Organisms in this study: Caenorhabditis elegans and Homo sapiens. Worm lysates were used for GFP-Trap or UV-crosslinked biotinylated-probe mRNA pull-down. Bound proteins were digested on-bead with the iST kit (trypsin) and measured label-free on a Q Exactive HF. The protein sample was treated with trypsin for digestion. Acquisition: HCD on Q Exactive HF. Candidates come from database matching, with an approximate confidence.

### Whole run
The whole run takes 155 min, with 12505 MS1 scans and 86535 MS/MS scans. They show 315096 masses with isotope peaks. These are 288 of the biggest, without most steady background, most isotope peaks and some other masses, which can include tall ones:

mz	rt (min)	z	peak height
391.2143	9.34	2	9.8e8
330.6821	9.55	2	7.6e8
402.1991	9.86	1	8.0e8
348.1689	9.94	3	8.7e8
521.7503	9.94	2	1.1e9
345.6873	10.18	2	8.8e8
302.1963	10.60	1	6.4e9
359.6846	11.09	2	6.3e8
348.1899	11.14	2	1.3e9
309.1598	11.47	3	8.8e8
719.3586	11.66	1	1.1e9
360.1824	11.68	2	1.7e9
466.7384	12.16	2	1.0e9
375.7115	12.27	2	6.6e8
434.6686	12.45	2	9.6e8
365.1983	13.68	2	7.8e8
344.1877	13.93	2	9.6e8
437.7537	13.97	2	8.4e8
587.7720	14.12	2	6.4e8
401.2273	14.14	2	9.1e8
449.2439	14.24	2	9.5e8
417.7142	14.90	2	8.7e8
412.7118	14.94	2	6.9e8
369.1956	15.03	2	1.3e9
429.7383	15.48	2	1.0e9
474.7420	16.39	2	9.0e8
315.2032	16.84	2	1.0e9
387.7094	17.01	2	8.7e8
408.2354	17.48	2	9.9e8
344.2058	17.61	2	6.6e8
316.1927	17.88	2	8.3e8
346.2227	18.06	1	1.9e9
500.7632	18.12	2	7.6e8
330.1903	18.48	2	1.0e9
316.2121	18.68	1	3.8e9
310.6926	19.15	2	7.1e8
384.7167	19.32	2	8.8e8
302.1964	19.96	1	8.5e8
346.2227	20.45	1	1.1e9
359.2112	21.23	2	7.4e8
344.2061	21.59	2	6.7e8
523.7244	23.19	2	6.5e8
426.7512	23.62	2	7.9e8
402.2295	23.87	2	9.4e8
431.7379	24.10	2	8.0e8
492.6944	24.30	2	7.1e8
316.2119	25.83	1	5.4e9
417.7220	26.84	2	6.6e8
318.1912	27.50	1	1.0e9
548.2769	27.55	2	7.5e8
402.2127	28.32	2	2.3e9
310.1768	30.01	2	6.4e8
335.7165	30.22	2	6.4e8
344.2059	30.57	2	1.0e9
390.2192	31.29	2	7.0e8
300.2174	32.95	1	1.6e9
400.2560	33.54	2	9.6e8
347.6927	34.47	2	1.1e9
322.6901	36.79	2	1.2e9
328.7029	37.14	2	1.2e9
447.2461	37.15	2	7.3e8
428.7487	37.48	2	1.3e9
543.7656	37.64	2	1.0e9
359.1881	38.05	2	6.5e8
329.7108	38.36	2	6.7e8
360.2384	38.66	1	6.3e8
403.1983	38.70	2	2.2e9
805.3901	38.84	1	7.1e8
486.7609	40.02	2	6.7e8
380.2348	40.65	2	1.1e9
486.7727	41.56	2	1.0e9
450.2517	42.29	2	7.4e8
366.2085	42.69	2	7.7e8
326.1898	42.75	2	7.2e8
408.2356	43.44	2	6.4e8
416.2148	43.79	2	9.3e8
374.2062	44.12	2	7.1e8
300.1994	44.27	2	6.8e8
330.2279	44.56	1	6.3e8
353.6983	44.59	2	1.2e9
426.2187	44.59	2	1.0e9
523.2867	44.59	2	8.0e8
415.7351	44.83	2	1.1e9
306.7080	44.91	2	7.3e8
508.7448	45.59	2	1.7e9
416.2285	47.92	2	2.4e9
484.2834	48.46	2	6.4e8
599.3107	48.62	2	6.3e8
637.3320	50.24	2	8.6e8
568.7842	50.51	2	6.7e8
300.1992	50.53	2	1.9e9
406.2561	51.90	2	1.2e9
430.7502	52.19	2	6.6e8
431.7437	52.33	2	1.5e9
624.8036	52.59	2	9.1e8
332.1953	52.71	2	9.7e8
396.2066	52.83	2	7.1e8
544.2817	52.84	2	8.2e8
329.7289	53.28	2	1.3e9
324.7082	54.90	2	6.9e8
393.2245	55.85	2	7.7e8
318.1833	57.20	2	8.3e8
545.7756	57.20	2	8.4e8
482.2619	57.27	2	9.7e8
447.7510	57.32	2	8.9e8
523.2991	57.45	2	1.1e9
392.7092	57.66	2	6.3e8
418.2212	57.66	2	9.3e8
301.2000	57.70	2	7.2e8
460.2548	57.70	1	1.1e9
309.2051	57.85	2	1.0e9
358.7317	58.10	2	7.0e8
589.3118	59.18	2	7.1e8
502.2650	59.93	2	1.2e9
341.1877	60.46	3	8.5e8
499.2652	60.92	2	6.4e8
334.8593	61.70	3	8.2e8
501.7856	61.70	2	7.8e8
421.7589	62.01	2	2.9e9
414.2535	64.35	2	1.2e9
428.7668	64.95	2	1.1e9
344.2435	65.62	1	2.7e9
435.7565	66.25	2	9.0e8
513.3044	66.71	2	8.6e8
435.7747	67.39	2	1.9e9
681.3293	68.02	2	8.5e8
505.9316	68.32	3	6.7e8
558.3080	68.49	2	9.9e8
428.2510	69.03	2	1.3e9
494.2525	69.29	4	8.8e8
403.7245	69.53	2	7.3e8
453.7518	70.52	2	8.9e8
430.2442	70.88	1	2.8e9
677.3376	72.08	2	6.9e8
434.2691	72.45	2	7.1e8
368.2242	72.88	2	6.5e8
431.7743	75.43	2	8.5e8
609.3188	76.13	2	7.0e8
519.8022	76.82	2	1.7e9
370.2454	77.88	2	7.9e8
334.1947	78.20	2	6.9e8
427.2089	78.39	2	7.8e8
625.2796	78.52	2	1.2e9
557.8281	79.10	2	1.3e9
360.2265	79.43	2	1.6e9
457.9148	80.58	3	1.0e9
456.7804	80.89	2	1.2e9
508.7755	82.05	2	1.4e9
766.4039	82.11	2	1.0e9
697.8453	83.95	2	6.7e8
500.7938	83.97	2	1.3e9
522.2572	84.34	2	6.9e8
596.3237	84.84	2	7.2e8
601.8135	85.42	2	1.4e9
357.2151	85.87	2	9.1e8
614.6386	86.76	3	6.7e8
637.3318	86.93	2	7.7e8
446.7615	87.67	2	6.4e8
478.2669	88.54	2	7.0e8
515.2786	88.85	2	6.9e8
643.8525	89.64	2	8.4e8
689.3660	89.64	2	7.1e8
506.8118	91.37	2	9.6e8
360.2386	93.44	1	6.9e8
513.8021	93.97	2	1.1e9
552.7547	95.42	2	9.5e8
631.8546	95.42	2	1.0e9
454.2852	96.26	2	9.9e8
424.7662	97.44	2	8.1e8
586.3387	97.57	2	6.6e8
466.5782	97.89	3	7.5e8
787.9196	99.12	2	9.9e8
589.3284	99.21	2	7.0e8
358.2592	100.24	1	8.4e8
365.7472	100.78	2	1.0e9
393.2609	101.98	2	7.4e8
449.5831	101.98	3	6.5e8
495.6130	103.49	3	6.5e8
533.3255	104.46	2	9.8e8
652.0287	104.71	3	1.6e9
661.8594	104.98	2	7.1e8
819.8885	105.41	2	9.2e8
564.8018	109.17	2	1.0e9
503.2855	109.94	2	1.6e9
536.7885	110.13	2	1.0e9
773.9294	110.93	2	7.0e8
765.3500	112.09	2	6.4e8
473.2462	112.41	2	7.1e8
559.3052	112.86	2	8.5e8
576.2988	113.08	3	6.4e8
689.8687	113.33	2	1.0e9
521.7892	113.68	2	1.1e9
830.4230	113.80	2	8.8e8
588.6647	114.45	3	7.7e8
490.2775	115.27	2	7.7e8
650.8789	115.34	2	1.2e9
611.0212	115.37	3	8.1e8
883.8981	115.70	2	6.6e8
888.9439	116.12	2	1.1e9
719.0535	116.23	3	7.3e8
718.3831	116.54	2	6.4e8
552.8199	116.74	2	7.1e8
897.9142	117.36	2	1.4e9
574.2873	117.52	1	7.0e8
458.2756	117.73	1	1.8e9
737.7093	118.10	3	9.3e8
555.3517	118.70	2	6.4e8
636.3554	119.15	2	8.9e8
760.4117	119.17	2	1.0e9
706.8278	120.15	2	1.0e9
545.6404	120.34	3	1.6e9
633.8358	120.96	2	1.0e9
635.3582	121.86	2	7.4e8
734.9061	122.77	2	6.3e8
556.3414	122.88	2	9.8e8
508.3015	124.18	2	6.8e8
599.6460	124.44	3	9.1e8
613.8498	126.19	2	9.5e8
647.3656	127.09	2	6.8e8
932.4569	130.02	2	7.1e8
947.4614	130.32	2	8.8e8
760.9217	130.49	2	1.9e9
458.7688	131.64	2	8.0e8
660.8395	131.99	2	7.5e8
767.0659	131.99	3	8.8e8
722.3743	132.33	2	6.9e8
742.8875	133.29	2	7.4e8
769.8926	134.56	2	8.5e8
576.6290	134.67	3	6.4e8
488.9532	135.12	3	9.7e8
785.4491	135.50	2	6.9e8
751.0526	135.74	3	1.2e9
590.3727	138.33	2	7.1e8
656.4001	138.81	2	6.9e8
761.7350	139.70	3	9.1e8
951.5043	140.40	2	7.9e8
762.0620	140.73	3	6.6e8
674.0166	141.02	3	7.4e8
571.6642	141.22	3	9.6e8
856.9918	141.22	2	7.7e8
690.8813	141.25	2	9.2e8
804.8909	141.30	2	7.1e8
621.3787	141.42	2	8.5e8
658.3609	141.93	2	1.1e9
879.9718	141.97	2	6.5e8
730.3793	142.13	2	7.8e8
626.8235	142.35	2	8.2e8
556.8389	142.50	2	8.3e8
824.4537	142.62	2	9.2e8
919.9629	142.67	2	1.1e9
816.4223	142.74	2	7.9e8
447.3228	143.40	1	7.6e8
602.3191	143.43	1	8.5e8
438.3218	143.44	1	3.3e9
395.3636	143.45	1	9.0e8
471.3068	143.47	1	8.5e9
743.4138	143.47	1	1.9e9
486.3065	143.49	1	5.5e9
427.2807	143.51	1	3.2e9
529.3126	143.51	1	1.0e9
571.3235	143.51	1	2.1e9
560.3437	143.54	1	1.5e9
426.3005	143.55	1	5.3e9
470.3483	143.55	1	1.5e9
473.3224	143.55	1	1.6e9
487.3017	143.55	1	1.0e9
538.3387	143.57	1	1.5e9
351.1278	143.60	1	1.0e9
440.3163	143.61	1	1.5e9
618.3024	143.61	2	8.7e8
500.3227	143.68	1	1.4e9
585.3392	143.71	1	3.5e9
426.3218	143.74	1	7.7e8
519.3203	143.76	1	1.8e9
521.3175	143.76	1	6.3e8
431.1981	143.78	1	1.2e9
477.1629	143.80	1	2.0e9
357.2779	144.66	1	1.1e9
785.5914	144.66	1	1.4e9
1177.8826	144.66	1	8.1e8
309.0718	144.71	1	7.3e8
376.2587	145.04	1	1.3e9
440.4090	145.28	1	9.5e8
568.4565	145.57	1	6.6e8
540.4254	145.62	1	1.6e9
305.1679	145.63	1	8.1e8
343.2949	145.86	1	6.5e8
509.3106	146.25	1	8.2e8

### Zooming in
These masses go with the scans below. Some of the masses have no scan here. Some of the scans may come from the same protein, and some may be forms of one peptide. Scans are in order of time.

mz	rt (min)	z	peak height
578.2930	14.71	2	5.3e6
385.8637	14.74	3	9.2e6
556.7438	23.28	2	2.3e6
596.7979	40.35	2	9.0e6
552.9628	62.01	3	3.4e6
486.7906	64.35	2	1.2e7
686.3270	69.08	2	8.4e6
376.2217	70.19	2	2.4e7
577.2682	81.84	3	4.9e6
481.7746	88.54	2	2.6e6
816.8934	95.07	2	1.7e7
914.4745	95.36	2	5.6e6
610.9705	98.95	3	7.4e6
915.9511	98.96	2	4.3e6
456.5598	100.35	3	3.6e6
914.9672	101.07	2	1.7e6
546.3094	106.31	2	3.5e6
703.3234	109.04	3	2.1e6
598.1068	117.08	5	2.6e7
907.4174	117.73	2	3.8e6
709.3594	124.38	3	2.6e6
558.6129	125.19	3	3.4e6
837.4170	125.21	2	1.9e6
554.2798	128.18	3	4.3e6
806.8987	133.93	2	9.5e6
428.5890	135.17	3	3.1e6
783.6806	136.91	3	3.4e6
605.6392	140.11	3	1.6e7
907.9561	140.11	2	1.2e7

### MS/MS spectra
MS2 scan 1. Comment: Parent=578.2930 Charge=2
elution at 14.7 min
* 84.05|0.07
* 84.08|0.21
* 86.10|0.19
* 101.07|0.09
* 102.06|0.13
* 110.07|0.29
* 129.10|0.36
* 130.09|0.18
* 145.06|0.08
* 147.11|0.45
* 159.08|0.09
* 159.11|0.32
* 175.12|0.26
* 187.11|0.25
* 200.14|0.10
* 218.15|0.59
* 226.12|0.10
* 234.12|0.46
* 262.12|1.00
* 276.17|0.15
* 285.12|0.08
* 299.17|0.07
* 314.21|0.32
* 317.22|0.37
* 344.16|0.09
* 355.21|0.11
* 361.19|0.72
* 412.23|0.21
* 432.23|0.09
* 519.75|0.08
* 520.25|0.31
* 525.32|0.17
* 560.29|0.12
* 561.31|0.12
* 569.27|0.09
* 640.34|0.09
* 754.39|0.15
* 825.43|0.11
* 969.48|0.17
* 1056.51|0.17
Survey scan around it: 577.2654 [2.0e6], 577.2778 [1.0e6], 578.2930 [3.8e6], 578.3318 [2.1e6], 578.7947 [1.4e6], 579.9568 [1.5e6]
Marked peaks:
84.08	Imm-K-NH3
86.10	Imm-L/I
110.07	Imm-H
129.10	y1-H2O
130.09	y1-NH3
145.06	internal SG
147.11	y1
159.08	internal SA
159.11	a2
187.11	b2
200.14	y2-H2O
218.15	y2
226.12	b3-H2O
355.21	y3
412.23	y4
519.75	y11-H2O++
525.32	y5
640.34	y6
754.39	y7
825.43	y8
969.48	y10
1056.51	y11
Peptide: VSGSANDIGHAK (confident)
Source protein: Interferon-related developmental regulator N-terminal domain-containing protein (CELE_F58B3.6, Q20965)

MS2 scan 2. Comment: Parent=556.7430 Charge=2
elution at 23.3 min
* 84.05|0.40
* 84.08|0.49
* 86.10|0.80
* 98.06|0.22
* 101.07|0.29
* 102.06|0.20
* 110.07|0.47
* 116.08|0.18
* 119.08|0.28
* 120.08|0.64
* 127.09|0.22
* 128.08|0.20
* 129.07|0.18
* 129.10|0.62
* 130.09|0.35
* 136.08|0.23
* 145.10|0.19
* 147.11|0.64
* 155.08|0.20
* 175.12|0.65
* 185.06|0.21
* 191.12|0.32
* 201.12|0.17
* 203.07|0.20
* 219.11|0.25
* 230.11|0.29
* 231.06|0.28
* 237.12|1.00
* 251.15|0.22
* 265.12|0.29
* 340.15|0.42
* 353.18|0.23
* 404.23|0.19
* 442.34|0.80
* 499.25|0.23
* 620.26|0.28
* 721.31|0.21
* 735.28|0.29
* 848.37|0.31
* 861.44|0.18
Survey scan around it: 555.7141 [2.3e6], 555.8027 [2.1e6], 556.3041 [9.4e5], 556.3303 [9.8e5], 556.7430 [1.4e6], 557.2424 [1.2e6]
Marked peaks:
86.10	Imm-L/I
136.08	Imm-Y
175.12	y1
237.12	a2
265.12	b2
620.26	y5
735.28	y6
848.37	y7
Peptide: TYIDNGC(cam)NR (confident)
Source protein: Putative serine protease pcp-1 (pcp-1, P34610)

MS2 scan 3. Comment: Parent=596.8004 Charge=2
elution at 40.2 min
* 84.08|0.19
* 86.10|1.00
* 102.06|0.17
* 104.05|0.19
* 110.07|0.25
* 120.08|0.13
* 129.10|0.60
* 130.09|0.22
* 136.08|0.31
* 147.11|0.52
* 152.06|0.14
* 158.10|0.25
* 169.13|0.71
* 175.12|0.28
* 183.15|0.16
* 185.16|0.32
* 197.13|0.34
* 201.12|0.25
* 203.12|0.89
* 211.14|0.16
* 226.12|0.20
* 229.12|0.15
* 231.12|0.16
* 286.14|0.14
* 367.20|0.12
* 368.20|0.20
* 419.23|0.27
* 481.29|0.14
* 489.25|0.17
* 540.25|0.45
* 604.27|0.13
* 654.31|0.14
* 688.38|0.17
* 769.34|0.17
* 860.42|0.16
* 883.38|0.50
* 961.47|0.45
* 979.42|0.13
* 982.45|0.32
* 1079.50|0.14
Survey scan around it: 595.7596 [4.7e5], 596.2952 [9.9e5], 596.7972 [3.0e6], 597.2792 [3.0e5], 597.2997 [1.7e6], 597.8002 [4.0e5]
Marked peaks:
84.08	Imm-K-NH3
86.10	Imm-L/I
102.06	Imm-E
129.10	y1-H2O
130.09	y1-NH3
136.08	Imm-Y
147.11	y1
183.15	a2
211.14	b2
540.25	y9++
654.31	y5
769.34	y6
883.38	y7
982.45	y8
1079.50	y9
Peptide: IPVNDSYQEK (probable)
Source protein: Tyrosine-protein phosphatase vhp-1 (vhp-1, Q10038)

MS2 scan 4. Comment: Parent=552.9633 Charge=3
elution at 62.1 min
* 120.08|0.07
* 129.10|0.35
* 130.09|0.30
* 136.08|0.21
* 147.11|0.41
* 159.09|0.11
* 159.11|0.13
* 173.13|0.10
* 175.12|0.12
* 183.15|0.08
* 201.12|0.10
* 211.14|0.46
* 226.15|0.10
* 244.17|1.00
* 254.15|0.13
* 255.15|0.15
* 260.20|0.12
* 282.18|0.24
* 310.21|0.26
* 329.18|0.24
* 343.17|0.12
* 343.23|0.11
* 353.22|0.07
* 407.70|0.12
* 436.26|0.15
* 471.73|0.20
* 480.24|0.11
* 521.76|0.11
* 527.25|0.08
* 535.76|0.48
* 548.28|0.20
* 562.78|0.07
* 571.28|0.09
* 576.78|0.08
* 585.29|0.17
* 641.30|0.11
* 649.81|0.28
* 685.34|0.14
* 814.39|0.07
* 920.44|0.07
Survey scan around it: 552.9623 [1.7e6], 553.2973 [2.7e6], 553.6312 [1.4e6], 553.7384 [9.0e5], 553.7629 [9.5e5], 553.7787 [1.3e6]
Marked peaks:
129.10	y1-H2O
130.09	y1-NH3
136.08	Imm-Y
147.11	y1
260.20	y2
343.17	b5++
407.70	b6++
471.73	b7++
527.25	b8-NH3++
535.76	b8++
548.28	b4
576.78	b9-NH3++
585.29	b9++
641.30	b10-NH3++
649.81	b10++
685.34	b5
814.39	b6
Peptide: YRLDHEQQVEVLK (confident)
Source protein: Probable methylmalonyl-CoA mutase, mitochondrial (mmcm-1, Q23381)

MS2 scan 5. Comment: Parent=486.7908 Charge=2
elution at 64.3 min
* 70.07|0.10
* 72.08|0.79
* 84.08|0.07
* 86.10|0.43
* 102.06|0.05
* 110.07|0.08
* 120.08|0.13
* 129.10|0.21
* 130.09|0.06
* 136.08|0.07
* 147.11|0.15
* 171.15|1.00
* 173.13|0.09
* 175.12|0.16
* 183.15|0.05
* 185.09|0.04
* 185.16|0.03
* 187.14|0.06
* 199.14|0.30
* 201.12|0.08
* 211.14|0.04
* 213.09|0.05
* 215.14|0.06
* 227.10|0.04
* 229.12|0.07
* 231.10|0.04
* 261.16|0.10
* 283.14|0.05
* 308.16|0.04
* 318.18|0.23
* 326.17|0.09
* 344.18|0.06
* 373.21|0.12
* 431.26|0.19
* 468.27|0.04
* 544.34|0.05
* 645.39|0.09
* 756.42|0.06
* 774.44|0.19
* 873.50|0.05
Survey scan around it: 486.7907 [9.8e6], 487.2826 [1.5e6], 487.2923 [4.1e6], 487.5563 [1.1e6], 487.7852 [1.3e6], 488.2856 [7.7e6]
Marked peaks:
72.08	Imm-V
84.08	Imm-K-NH3
86.10	Imm-L/I
102.06	Imm-E
129.10	y1-H2O
130.09	y1-NH3
147.11	y1
171.15	a2
187.14	internal TI-CO
199.14	b2
201.12	internal VE-CO
213.09	internal ET-H2O
215.14	internal TI
229.12	internal VE
231.10	internal ET
261.16	y2
318.18	y3
326.17	internal ETI-H2O
344.18	internal ETI
431.26	y4
544.34	y5
645.39	y6
756.42	y7-H2O
774.44	y7
873.50	y8
Peptide: VVETILGNK (confident)
Source protein: CaDmium Responsive (cdr-7, G5EBH4)

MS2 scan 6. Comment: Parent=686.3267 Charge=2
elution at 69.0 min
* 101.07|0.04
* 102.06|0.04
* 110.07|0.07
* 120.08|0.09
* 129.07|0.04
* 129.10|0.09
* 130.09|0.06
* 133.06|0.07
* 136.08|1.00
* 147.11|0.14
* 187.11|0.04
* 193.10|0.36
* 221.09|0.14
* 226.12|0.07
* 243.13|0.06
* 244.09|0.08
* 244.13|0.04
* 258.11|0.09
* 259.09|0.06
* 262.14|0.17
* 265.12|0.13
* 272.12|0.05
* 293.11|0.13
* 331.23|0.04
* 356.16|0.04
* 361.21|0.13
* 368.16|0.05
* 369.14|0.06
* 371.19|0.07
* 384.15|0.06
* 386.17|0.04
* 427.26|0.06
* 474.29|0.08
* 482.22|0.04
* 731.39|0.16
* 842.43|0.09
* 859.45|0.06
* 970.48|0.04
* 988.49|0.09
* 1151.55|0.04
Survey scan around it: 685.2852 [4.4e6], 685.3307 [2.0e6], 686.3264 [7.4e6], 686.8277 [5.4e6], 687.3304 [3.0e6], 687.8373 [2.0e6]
Marked peaks:
101.07	Imm-Q
102.06	Imm-E
129.07	internal GA
129.10	y1-H2O
130.09	y1-NH3
136.08	Imm-Y
147.11	y1
193.10	a2
221.09	b2
243.13	internal EI
244.13	y2-H2O
258.11	internal EQ
262.14	y2
265.12	internal YE-CO
293.11	internal YE
356.16	a3
361.21	y3
371.19	internal GAEI
384.15	b3
386.17	internal EQGA
474.29	y4
731.39	y7
842.43	y8-NH3
859.45	y8
970.48	y9-H2O
988.49	y9
1151.55	y10
Peptide: GYYEQGAEIVDK (confident)
Source protein: Tubulin beta chain (tbb-6, G5EF01)

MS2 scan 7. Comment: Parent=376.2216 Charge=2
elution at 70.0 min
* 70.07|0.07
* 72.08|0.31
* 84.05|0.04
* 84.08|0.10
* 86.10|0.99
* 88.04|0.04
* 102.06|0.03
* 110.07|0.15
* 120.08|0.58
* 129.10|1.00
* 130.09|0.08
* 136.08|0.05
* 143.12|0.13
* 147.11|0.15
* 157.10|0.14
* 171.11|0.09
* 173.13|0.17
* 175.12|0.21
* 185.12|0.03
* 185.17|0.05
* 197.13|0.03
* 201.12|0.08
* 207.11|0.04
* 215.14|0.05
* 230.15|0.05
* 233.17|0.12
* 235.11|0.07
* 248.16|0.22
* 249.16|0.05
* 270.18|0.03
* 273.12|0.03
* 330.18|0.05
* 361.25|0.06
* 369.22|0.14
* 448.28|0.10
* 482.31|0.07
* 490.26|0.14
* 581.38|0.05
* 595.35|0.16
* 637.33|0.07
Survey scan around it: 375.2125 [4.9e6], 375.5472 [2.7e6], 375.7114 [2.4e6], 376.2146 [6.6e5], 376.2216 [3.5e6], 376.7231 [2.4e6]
Marked peaks: none made
Peptide: none found

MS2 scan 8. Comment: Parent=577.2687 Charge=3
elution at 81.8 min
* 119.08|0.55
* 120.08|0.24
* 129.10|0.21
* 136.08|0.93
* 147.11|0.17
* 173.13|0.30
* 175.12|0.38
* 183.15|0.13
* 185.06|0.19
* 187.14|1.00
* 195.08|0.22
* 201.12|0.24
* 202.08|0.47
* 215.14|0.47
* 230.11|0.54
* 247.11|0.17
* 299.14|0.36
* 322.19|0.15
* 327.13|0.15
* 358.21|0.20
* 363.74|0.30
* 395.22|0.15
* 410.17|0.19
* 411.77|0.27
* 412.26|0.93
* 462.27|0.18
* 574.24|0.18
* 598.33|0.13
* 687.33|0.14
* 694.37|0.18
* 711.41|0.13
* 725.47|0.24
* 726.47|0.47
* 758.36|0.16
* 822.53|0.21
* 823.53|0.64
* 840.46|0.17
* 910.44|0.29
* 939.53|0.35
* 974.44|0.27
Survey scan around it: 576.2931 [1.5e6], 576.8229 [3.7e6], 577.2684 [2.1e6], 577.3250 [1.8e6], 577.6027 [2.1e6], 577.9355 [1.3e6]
Marked peaks:
136.08	Imm-Y
175.12	y1
230.11	b2
395.22	y3-CH4SO
574.24	y4
687.33	y5
694.37	y6-CH4SO
758.36	y6
910.44	y8-CH4SO
974.44	y8
Peptide: TQYYTVSEALDM(ox)HR (probable)
Source protein: 39S ribosomal protein L1, mitochondrial (mrpl-1, Q7KPW7)

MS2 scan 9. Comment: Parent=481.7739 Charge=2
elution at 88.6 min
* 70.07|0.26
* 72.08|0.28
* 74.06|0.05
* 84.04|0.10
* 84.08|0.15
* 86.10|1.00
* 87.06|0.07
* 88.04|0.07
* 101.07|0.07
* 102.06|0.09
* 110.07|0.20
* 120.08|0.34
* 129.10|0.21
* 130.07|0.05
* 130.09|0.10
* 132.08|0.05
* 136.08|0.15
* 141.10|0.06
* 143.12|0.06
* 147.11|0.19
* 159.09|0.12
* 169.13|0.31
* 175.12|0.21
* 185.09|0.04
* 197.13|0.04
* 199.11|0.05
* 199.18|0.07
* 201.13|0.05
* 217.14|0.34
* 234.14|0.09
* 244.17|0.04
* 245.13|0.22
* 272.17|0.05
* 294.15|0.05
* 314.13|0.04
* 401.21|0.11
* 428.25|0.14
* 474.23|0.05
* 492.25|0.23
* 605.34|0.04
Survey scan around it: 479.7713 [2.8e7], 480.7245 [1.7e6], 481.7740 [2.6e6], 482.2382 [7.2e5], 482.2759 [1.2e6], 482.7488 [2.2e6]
Marked peaks:
70.07	Imm-P
74.06	Imm-T
84.08	Imm-K-NH3
86.10	Imm-L/I
129.10	y1-H2O
130.09	y1-NH3
147.11	y1
199.11	internal PT
217.14	a2
245.13	b2
294.15	y2
428.25	y4-CH4SO
474.23	y4-H2O
492.25	y4
Peptide: LMIIPTM(ox)K (confident)
Source protein: RuvB-like 1 (ruvb-1, O17607)

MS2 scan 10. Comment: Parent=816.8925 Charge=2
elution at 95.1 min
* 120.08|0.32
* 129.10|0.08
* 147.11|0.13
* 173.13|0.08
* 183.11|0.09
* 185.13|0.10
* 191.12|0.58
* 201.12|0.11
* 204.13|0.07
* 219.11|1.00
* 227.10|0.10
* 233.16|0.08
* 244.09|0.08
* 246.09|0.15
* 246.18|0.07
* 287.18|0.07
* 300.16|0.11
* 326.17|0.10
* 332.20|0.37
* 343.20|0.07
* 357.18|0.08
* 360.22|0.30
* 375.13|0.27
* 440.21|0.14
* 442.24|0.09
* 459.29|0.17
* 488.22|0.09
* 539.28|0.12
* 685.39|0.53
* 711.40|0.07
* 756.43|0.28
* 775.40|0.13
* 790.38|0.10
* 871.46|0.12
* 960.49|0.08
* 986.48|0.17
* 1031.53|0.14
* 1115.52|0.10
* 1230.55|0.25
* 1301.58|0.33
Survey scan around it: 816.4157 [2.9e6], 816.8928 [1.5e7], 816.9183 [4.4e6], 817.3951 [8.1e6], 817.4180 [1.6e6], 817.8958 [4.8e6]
Marked peaks:
120.08	Imm-F
129.10	y1-H2O
147.11	y1
185.13	internal IA
191.12	a2
219.11	b2
227.10	internal PE
246.18	y2
300.16	internal IAD
326.17	internal PEV
332.20	b3
343.20	y3-NH3
360.22	y3
440.21	internal PEVN
459.29	y4
539.28	internal PEVNV
685.39	y6
756.43	y7
871.46	y8
986.48	y9
1115.52	y10
1230.55	y11
1301.58	y12
Peptide: AFIADEDDAPEVNVK (confident)
Source protein: Interferon-related developmental regulator N-terminal domain-containing protein (CELE_F58B3.6, Q20965)

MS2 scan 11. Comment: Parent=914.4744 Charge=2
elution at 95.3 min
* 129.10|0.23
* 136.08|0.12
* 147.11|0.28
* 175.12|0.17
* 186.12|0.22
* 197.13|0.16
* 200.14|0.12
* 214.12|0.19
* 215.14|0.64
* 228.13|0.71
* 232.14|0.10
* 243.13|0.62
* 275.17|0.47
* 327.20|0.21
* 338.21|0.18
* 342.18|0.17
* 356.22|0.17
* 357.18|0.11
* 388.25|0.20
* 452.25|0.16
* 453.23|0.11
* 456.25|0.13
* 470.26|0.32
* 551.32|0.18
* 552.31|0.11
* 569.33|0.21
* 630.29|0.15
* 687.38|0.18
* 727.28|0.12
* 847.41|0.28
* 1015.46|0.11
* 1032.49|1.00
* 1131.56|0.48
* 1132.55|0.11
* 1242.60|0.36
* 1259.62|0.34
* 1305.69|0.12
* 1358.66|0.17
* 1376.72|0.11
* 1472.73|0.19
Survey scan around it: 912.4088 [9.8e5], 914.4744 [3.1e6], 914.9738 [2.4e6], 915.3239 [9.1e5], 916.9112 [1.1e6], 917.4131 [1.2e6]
Marked peaks:
129.10	y1-H2O
147.11	y1
186.12	internal NV-CO
200.14	y2-H2O
214.12	internal NV
215.14	a2
228.13	internal IN
243.13	b2
275.17	y3
327.20	internal INV
338.21	b3-H2O
342.18	internal NVQ
356.22	b3
388.25	y4
452.25	b4-H2O
453.23	b4-NH3
470.26	b4
551.32	b5-H2O
552.31	b5-NH3
569.33	b5
687.38	y7
847.41	y8
1015.46	y10-NH3
1032.49	y10
1131.56	y11
1242.60	y12-NH3
1259.62	y12
1472.73	y14
Peptide: EIINVQVGQC(cam)GNQIGAK (confident)
Source protein: Tubulin beta chain (tbb-6, G5EF01)

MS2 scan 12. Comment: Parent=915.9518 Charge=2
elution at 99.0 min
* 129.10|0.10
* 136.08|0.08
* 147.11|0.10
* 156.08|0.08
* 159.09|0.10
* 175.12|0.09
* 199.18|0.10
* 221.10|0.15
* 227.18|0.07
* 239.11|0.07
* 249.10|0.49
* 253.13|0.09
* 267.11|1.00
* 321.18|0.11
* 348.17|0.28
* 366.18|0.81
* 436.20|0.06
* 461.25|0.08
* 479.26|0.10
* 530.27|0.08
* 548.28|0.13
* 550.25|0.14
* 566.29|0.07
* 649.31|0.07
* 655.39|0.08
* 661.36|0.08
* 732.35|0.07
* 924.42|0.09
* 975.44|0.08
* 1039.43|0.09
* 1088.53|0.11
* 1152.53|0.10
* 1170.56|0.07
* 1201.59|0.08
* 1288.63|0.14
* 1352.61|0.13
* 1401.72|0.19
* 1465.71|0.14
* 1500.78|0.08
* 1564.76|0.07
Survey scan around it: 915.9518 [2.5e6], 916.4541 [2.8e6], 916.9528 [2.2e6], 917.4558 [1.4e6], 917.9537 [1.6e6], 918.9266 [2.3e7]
Marked peaks:
129.10	y1-H2O
147.11	y1
199.18	internal LL-CO
227.18	internal LL
239.11	a2
249.10	b2-H2O
267.11	b2
321.18	y3
348.17	b3-H2O
366.18	b3
436.20	y4
461.25	b4-H2O
479.26	b4
548.28	b5-H2O
550.25	y5
566.29	b5
649.31	y6
661.36	b6-H2O
732.35	y7-CH4SO
975.44	y9-CH4SO
1039.43	y9
1088.53	y10-CH4SO
1152.53	y10
1288.63	y12-CH4SO
1401.72	y13-CH4SO
1465.71	y13
1500.78	y14-CH4SO
1564.76	y14
Peptide: EHVLSLLDQM(ox)VNDSSK (confident)
Source protein: Interferon-related developmental regulator N-terminal domain-containing protein (CELE_F58B3.6, Q20965)

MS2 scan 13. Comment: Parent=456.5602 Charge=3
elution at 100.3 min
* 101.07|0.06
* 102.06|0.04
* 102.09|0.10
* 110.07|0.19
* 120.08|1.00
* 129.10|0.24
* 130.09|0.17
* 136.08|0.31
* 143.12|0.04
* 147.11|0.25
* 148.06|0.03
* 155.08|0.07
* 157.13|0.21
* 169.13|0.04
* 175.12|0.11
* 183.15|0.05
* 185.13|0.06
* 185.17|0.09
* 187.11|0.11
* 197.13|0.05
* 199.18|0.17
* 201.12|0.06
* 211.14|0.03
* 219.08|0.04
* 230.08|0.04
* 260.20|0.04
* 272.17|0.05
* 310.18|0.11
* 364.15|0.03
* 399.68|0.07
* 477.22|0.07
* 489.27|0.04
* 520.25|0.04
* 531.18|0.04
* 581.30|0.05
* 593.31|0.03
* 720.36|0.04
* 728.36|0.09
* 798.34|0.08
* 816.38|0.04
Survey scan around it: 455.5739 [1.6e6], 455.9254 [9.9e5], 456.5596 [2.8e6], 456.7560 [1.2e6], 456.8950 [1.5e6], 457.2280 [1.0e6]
Marked peaks:
110.07	Imm-H
120.08	Imm-F
129.10	y1-H2O
130.09	y1-NH3
136.08	Imm-Y
147.11	y1
155.08	internal PG
310.18	y2
477.22	y7++
520.25	internal PGLHD
531.18	internal HDYD
816.38	y6
Peptide: FPGLHDYDIYK (probable)
Source protein: Abhydrolase domain-containing protein lid-1 (lid-1, O02218)

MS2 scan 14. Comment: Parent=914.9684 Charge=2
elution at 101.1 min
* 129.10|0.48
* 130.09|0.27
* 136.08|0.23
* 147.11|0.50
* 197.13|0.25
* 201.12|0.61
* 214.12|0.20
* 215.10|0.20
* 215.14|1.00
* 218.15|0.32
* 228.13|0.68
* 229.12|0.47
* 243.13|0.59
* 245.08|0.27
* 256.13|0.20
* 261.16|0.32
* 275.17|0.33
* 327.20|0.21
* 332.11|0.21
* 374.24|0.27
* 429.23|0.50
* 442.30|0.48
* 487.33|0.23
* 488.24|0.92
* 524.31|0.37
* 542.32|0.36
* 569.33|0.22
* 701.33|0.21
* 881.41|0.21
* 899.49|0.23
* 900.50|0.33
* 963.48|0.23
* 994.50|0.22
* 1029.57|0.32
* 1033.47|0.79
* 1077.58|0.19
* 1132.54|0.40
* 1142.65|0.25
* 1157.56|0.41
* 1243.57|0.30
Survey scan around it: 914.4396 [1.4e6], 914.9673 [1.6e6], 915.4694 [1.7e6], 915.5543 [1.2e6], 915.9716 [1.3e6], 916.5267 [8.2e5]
Against scan 11, this peptide measures about 0.99 Da heavier. Shared peaks include scan 11's b2, b5, y1 and y3. Moved by the same mass: that scan's y10 to 1033.47, y11 to 1132.54.
Marked peaks:
129.10	y1-H2O
130.09	y1-NH3
147.11	y1
201.12	y2-NH3
215.14	a2
218.15	y2
243.13	b2
275.17	y3
327.20	internal INV
569.33	b5
1033.47	y10
1132.54	y11
1243.57	y12-NH3
Peptide: EIINVQVGQC(cam)GN(deam)QIGAK (possible); EIINVQVGQ(deam)C(cam)GNQIGAK (unlikely); EIINVQVGQC(cam)GNQ(deam)IGAK (unlikely)
The site of the modification is ambiguous.
Source protein: Tubulin beta chain (tbb-6, G5EF01)

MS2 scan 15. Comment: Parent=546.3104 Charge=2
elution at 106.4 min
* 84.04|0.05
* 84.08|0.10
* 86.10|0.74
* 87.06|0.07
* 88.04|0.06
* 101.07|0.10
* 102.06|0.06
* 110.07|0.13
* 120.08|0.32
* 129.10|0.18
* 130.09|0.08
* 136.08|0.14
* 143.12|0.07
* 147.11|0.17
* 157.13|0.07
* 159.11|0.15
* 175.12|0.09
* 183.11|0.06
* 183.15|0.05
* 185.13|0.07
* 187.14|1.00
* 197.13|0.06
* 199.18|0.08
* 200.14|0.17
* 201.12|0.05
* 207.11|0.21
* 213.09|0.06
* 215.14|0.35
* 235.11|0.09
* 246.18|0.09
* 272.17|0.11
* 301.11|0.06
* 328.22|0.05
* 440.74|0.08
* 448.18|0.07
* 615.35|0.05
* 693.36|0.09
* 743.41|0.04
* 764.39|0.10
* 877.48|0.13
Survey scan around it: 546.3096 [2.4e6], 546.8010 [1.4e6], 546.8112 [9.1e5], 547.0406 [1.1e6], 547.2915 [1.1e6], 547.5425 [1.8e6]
Marked peaks:
84.08	Imm-K-NH3
86.10	Imm-L/I
87.06	Imm-N
88.04	Imm-D
120.08	Imm-F
129.10	y1-H2O
130.09	y1-NH3
147.11	y1
157.13	internal LA-CO
185.13	internal LA
187.14	a2
197.13	b2-H2O
215.14	b2
246.18	y2
301.11	internal AND
328.22	b3
448.18	internal FAND
693.36	y6
764.39	y7
877.48	y8
Peptide: TILAFANDVK (confident)
Source protein: 39S ribosomal protein L1, mitochondrial (mrpl-1, Q7KPW7)

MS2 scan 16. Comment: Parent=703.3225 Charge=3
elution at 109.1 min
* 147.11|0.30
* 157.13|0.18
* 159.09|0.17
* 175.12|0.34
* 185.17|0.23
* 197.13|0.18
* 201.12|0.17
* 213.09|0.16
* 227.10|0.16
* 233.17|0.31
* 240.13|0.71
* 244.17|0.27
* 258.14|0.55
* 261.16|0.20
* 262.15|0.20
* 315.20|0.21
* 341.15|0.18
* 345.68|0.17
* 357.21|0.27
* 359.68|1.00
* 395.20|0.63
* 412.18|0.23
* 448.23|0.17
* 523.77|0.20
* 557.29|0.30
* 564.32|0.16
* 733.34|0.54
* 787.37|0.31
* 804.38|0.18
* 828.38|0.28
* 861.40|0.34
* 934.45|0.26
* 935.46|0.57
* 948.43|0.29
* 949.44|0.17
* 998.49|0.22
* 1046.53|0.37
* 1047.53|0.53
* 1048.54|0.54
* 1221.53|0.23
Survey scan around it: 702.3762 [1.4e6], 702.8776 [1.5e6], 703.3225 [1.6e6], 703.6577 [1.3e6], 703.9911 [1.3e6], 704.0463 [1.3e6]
Marked peaks:
159.09	Imm-W
175.12	y1
233.17	a2
240.13	internal AVS-H2O
258.14	internal AVS
261.16	b2
262.15	y2
341.15	internal PEN
412.18	internal PENA
448.23	y3
733.34	y6
787.37	b7
804.38	y7
861.40	y8
948.43	y9
1221.53	y12
Peptide: LFDPENAVSGESGAGNNWSR picked at isotope +1 (confident)
Source protein: Tubulin beta chain (tbb-6, G5EF01)

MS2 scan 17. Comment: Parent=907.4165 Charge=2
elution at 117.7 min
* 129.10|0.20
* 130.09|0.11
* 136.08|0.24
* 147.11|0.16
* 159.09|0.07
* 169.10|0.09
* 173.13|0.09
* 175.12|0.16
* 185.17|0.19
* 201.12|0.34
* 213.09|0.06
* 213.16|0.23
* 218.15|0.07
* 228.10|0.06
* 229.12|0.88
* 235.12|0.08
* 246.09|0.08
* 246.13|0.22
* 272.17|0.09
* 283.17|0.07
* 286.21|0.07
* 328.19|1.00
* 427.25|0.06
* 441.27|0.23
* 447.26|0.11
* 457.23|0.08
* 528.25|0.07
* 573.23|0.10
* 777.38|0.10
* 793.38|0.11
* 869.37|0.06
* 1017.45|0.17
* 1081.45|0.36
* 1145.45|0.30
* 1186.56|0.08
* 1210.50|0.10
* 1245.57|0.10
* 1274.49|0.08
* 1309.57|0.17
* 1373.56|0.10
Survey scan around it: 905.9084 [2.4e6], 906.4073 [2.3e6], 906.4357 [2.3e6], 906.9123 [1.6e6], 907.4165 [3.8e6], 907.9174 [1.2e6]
Marked peaks:
129.10	y1-H2O
130.09	y1-NH3
147.11	y1
185.17	internal LV-CO
201.12	a2
213.09	internal PD
213.16	internal LV
229.12	b2
328.19	b3
441.27	b4
528.25	y4
573.23	y9++
869.37	y7-CH4SO
1081.45	y9-CH4SO
1145.45	y9
1210.50	y10-CH4SO
1274.49	y10
1309.57	y11-CH4SO
1373.56	y11
Peptide: DLVIVEPDEEM(ox)M(ox)SFK (confident)
Source protein: glucuronosyltransferase (ugt-28, P91038)

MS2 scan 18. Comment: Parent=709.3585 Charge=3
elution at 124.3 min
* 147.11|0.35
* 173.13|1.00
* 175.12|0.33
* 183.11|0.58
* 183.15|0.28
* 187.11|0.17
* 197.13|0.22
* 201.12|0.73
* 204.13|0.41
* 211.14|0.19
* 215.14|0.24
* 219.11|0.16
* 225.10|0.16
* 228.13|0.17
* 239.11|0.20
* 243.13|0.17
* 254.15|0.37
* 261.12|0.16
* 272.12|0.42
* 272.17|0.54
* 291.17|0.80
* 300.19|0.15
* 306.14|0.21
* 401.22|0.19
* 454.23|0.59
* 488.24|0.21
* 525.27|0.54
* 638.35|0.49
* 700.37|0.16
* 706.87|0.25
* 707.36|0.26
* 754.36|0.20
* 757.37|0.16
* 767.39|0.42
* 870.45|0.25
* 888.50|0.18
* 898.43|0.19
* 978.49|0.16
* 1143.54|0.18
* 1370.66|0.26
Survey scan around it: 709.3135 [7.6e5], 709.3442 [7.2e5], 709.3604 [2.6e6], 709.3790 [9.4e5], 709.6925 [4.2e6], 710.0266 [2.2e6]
Marked peaks:
147.11	y1
173.13	a2
183.11	b2-H2O
187.11	y2-NH3
201.12	b2
204.13	y2
215.14	internal EL-CO
219.11	internal AF
228.13	internal GGL
239.11	internal TH
243.13	internal EL
254.15	b3-H2O
291.17	y3
306.14	internal SAF
401.22	b4-H2O
454.23	y4
525.27	y5
638.35	y6
754.36	y15++
767.39	y7
870.45	b9
898.43	y8
1143.54	y11
1370.66	y14
Peptide: LSAFVTHGGLGSTMELAYSGK (confident)
Source protein: glucuronosyltransferase (ugt-28, P91038)

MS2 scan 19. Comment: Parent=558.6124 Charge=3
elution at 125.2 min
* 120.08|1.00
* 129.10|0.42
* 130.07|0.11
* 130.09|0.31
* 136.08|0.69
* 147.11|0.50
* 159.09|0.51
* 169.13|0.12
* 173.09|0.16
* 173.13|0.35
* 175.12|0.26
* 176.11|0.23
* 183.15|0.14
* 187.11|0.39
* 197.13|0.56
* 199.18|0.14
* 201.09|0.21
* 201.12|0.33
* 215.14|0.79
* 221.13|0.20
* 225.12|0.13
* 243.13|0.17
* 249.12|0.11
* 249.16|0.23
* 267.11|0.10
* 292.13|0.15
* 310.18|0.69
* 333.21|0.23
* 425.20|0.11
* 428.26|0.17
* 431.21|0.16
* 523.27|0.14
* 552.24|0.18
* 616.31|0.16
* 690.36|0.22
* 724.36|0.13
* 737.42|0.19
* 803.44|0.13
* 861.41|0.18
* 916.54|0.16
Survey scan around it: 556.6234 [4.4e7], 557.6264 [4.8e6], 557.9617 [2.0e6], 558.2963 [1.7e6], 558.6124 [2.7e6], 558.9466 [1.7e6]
Marked peaks:
129.10	y1-H2O
130.09	y1-NH3
136.08	Imm-Y
147.11	y1
159.09	Imm-W
173.09	internal AE-CO
201.09	internal AE
215.14	a2
225.12	b2-H2O
243.13	b2
267.11	internal HE
310.18	y2
425.20	y3
431.21	y7++
523.27	y9++
616.31	y10++
724.36	y6
861.41	y7
Peptide: ELAEWALHEAVDYK (confident)
Source protein: Protein mel-28 (mel-28, Q18508)

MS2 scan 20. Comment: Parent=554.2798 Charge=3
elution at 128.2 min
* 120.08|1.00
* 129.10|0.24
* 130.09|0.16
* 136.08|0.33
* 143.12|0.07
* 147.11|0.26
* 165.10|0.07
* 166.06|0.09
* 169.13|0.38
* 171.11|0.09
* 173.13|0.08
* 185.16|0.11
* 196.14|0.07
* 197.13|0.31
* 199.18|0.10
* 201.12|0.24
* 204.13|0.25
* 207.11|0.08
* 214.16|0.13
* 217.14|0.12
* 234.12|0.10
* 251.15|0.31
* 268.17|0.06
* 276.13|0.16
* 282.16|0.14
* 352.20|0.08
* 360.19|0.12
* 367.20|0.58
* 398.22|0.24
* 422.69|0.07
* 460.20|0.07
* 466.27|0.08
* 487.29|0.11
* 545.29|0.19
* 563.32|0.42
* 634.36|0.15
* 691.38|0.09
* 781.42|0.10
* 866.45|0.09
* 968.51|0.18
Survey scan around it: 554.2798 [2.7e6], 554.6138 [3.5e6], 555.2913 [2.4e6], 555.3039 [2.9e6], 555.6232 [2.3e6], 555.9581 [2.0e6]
Marked peaks:
120.08	Imm-F
129.10	y1-H2O
130.09	y1-NH3
136.08	Imm-Y
147.11	y1
169.13	internal PV-CO
197.13	internal PV
204.13	y2
251.15	b2
268.17	internal APV
282.16	y5++
360.19	internal PVY
367.20	y3
398.22	b3
466.27	y4
545.29	b4
563.32	y5
634.36	y6
781.42	y7
Peptide: LHFFM(ox)TSFAPVYGK (confident)
Source protein: Tubulin beta chain (tbb-6, G5EF01)

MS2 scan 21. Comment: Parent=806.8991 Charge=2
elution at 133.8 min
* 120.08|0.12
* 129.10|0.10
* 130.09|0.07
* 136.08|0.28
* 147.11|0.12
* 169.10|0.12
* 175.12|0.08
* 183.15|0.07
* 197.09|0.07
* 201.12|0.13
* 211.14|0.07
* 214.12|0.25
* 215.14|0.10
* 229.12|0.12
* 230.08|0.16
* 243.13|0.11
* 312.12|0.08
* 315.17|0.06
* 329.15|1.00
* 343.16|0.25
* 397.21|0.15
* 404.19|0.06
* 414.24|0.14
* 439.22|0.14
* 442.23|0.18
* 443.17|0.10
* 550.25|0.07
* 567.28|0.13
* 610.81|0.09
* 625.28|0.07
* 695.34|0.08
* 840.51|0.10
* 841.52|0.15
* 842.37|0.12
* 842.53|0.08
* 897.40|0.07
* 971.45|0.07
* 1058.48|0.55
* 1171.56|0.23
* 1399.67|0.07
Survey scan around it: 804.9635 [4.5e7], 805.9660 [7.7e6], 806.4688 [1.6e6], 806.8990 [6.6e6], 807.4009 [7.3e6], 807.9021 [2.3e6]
Marked peaks:
120.08	Imm-F
129.10	y1-H2O
130.09	y1-NH3
136.08	Imm-Y
147.11	y1
197.09	b2-NH3
201.12	internal IS
214.12	b2
229.12	internal DL
230.08	internal ND
312.12	b3-NH3
329.15	b3
343.16	internal NDL
404.19	internal FQQ
414.24	a4
439.22	y3
442.23	b4
550.25	y4-NH3
567.28	y4
695.34	y5
971.45	y7
1058.48	y8
1171.56	y9
1399.67	y11
Peptide: VNDLISEFQQYEK (confident)
Source protein: Tubulin beta chain (tbb-6, G5EF01)

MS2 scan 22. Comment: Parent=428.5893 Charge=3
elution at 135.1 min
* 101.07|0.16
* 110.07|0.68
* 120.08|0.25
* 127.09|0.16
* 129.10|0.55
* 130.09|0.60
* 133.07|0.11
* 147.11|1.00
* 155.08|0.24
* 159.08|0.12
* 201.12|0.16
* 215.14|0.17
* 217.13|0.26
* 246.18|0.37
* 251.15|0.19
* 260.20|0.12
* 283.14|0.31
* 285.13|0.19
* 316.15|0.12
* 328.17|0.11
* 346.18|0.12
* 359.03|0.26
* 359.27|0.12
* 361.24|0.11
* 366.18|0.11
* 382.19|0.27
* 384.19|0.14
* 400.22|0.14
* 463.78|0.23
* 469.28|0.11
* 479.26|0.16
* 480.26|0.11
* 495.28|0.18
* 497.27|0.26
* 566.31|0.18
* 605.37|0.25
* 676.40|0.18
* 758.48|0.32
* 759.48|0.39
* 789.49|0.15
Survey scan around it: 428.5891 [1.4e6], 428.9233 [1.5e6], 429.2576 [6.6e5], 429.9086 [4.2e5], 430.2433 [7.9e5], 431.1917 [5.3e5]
Marked peaks:
110.07	Imm-H
120.08	Imm-F
129.10	y1-H2O
130.09	y1-NH3
147.11	y1
260.20	y2
328.17	internal PFT-H2O
346.18	internal PFT
361.24	y3
382.19	internal PFH
463.78	y8++
495.28	b4
566.31	internal PFHLA
605.37	y5
676.40	y6
789.49	y7
Peptide: IPFHLAPFTIK (confident)
Source protein: Signal transducer and activator of transcription 1 (sta-1, Q9NAD6)

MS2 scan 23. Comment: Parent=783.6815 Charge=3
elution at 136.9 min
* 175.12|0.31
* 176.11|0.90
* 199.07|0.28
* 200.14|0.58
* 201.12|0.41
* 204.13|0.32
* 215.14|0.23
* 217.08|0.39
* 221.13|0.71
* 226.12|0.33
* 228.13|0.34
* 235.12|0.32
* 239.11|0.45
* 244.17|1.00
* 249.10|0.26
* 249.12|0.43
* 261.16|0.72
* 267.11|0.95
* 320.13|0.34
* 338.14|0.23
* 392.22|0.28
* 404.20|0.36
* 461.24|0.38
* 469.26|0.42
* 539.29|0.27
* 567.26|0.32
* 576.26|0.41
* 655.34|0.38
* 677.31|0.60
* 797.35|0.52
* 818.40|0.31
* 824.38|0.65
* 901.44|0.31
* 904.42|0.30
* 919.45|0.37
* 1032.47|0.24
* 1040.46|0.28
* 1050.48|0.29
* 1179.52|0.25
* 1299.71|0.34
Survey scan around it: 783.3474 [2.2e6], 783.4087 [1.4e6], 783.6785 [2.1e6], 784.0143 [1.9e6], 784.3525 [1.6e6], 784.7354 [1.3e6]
Marked peaks:
261.16	y2
461.24	y4
469.26	b4
576.26	y5
655.34	b5
677.31	y6
818.40	b6
824.38	y7
901.44	b7-H2O
919.45	b7
1032.47	b8-H2O
1040.46	y9
1050.48	b8
1179.52	b9
Peptide: AFLHWYTMEESEFTDAENK picked at isotope +1 (confident)
Source protein: Tubulin beta chain (tbb-6, G5EF01)

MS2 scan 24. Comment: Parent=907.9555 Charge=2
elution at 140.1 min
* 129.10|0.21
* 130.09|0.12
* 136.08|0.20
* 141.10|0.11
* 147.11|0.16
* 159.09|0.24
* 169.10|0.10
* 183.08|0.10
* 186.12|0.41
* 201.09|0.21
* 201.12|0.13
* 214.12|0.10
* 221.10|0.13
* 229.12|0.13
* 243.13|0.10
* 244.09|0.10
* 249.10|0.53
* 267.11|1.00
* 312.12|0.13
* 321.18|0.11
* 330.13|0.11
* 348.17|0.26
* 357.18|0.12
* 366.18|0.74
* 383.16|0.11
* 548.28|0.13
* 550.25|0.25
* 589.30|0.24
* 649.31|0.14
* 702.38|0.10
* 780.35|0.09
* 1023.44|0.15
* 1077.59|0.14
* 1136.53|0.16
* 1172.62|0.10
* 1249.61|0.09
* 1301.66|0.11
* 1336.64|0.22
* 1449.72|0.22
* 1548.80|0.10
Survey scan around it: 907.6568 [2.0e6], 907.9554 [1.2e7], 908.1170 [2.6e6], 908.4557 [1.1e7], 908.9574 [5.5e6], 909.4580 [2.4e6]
Compared with scan 12, the neutral mass is about 15.99 Da lighter. Shared peaks include scan 12's b2, b3, y1, y3, y5 and y6. Moved by the same mass: scan 12's y9 to 1023.44, y10 to 1136.53, y13 to 1449.72, y14 to 1548.80.
Marked peaks:
129.10	y1-H2O
130.09	y1-NH3
147.11	y1
186.12	internal VN-CO
201.12	internal LS
214.12	internal VN
229.12	internal LD
244.09	internal DQ
249.10	b2-H2O
267.11	b2
321.18	y3
348.17	b3-H2O
357.18	internal LDQ
366.18	b3
548.28	b5-H2O
550.25	y5
649.31	y6
780.35	y7
1023.44	y9
1136.53	y10
1249.61	y11
1336.64	y12
1449.72	y13
1548.80	y14
Peptide: EHVLSLLDQMVNDSSK (confident)
Source protein: Interferon-related developmental regulator N-terminal domain-containing protein (CELE_F58B3.6, Q20965)

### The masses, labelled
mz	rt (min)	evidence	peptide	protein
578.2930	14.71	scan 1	VSGSANDIGHAK	Interferon-related developmental regulator N-terminal domain-containing protein (Q20965)
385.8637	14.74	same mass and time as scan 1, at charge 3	VSGSANDIGHAK	Interferon-related developmental regulator N-terminal domain-containing protein (Q20965)
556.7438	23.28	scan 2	TYIDNGC(cam)NR	pcp-1
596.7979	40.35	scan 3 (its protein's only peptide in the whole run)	IPVNDSYQEK	vhp-1 (rests on one peptide)
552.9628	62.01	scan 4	YRLDHEQQVEVLK	mmcm-1
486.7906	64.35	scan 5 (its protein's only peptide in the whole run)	VVETILGNK	cdr-7 (rests on one peptide)
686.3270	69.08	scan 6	GYYEQGAEIVDK	tbb-6
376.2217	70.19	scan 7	unlabelled	-
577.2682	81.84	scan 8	TQYYTVSEALDM(ox)HR	mrpl-1
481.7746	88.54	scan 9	LMIIPTM(ox)K	ruvb-1
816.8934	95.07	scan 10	AFIADEDDAPEVNVK	Interferon-related developmental regulator N-terminal domain-containing protein (Q20965)
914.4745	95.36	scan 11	EIINVQVGQC(cam)GNQIGAK	tbb-6
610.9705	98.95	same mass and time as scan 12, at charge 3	EHVLSLLDQM(ox)VNDSSK	Interferon-related developmental regulator N-terminal domain-containing protein (Q20965)
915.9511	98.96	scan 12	EHVLSLLDQM(ox)VNDSSK	Interferon-related developmental regulator N-terminal domain-containing protein (Q20965)
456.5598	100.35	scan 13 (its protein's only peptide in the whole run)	FPGLHDYDIYK	lid-1 (rests on one peptide)
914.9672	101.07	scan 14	EIINVQVGQC(cam)GN(deam)QIGAK (site uncertain)	tbb-6
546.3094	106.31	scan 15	TILAFANDVK	mrpl-1
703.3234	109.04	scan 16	LFDPENAVSGESGAGNNWSR picked at isotope +1	tbb-6
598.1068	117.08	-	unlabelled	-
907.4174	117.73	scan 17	DLVIVEPDEEM(ox)M(ox)SFK	ugt-28
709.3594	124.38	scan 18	LSAFVTHGGLGSTMELAYSGK	ugt-28
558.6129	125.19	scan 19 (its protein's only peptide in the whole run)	ELAEWALHEAVDYK	mel-28 (rests on one peptide)
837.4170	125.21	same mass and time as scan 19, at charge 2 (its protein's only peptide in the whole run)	ELAEWALHEAVDYK	mel-28 (rests on one peptide)
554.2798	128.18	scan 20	LHFFM(ox)TSFAPVYGK	tbb-6
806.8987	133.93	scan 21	VNDLISEFQQYEK	tbb-6
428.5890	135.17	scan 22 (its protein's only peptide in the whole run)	IPFHLAPFTIK	sta-1 (rests on one peptide)
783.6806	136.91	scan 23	AFLHWYTMEESEFTDAENK picked at isotope +1	tbb-6
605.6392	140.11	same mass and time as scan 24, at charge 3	EHVLSLLDQMVNDSSK	Interferon-related developmental regulator N-terminal domain-containing protein (Q20965)
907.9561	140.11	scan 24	EHVLSLLDQMVNDSSK	Interferon-related developmental regulator N-terminal domain-containing protein (Q20965)

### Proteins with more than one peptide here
- Scans 1, 10, 12 and 24: 3 peptides of Interferon-related developmental regulator N-terminal domain-containing protein (CELE_F58B3.6, Q20965). These scans cover residues 195-206, 276-291 and 310-324 of its 410 residues.
- Scans 6, 11, 14, 16, 20, 21 and 23: 6 peptides of Tubulin beta chain (tbb-6, G5EF01). These scans cover residues 3-19, 84-115, 262-275 and 391-422 of its 426 residues.
- Scans 8 and 15: 2 peptides of 39S ribosomal protein L1, mitochondrial (mrpl-1, Q7KPW7). These scans cover residues 109-122 and 174-183 of its 377 residues.
- Scans 17 and 18: 2 peptides of glucuronosyltransferase (ugt-28, P91038). These scans cover residues 72-86 and 372-392 of its 537 residues.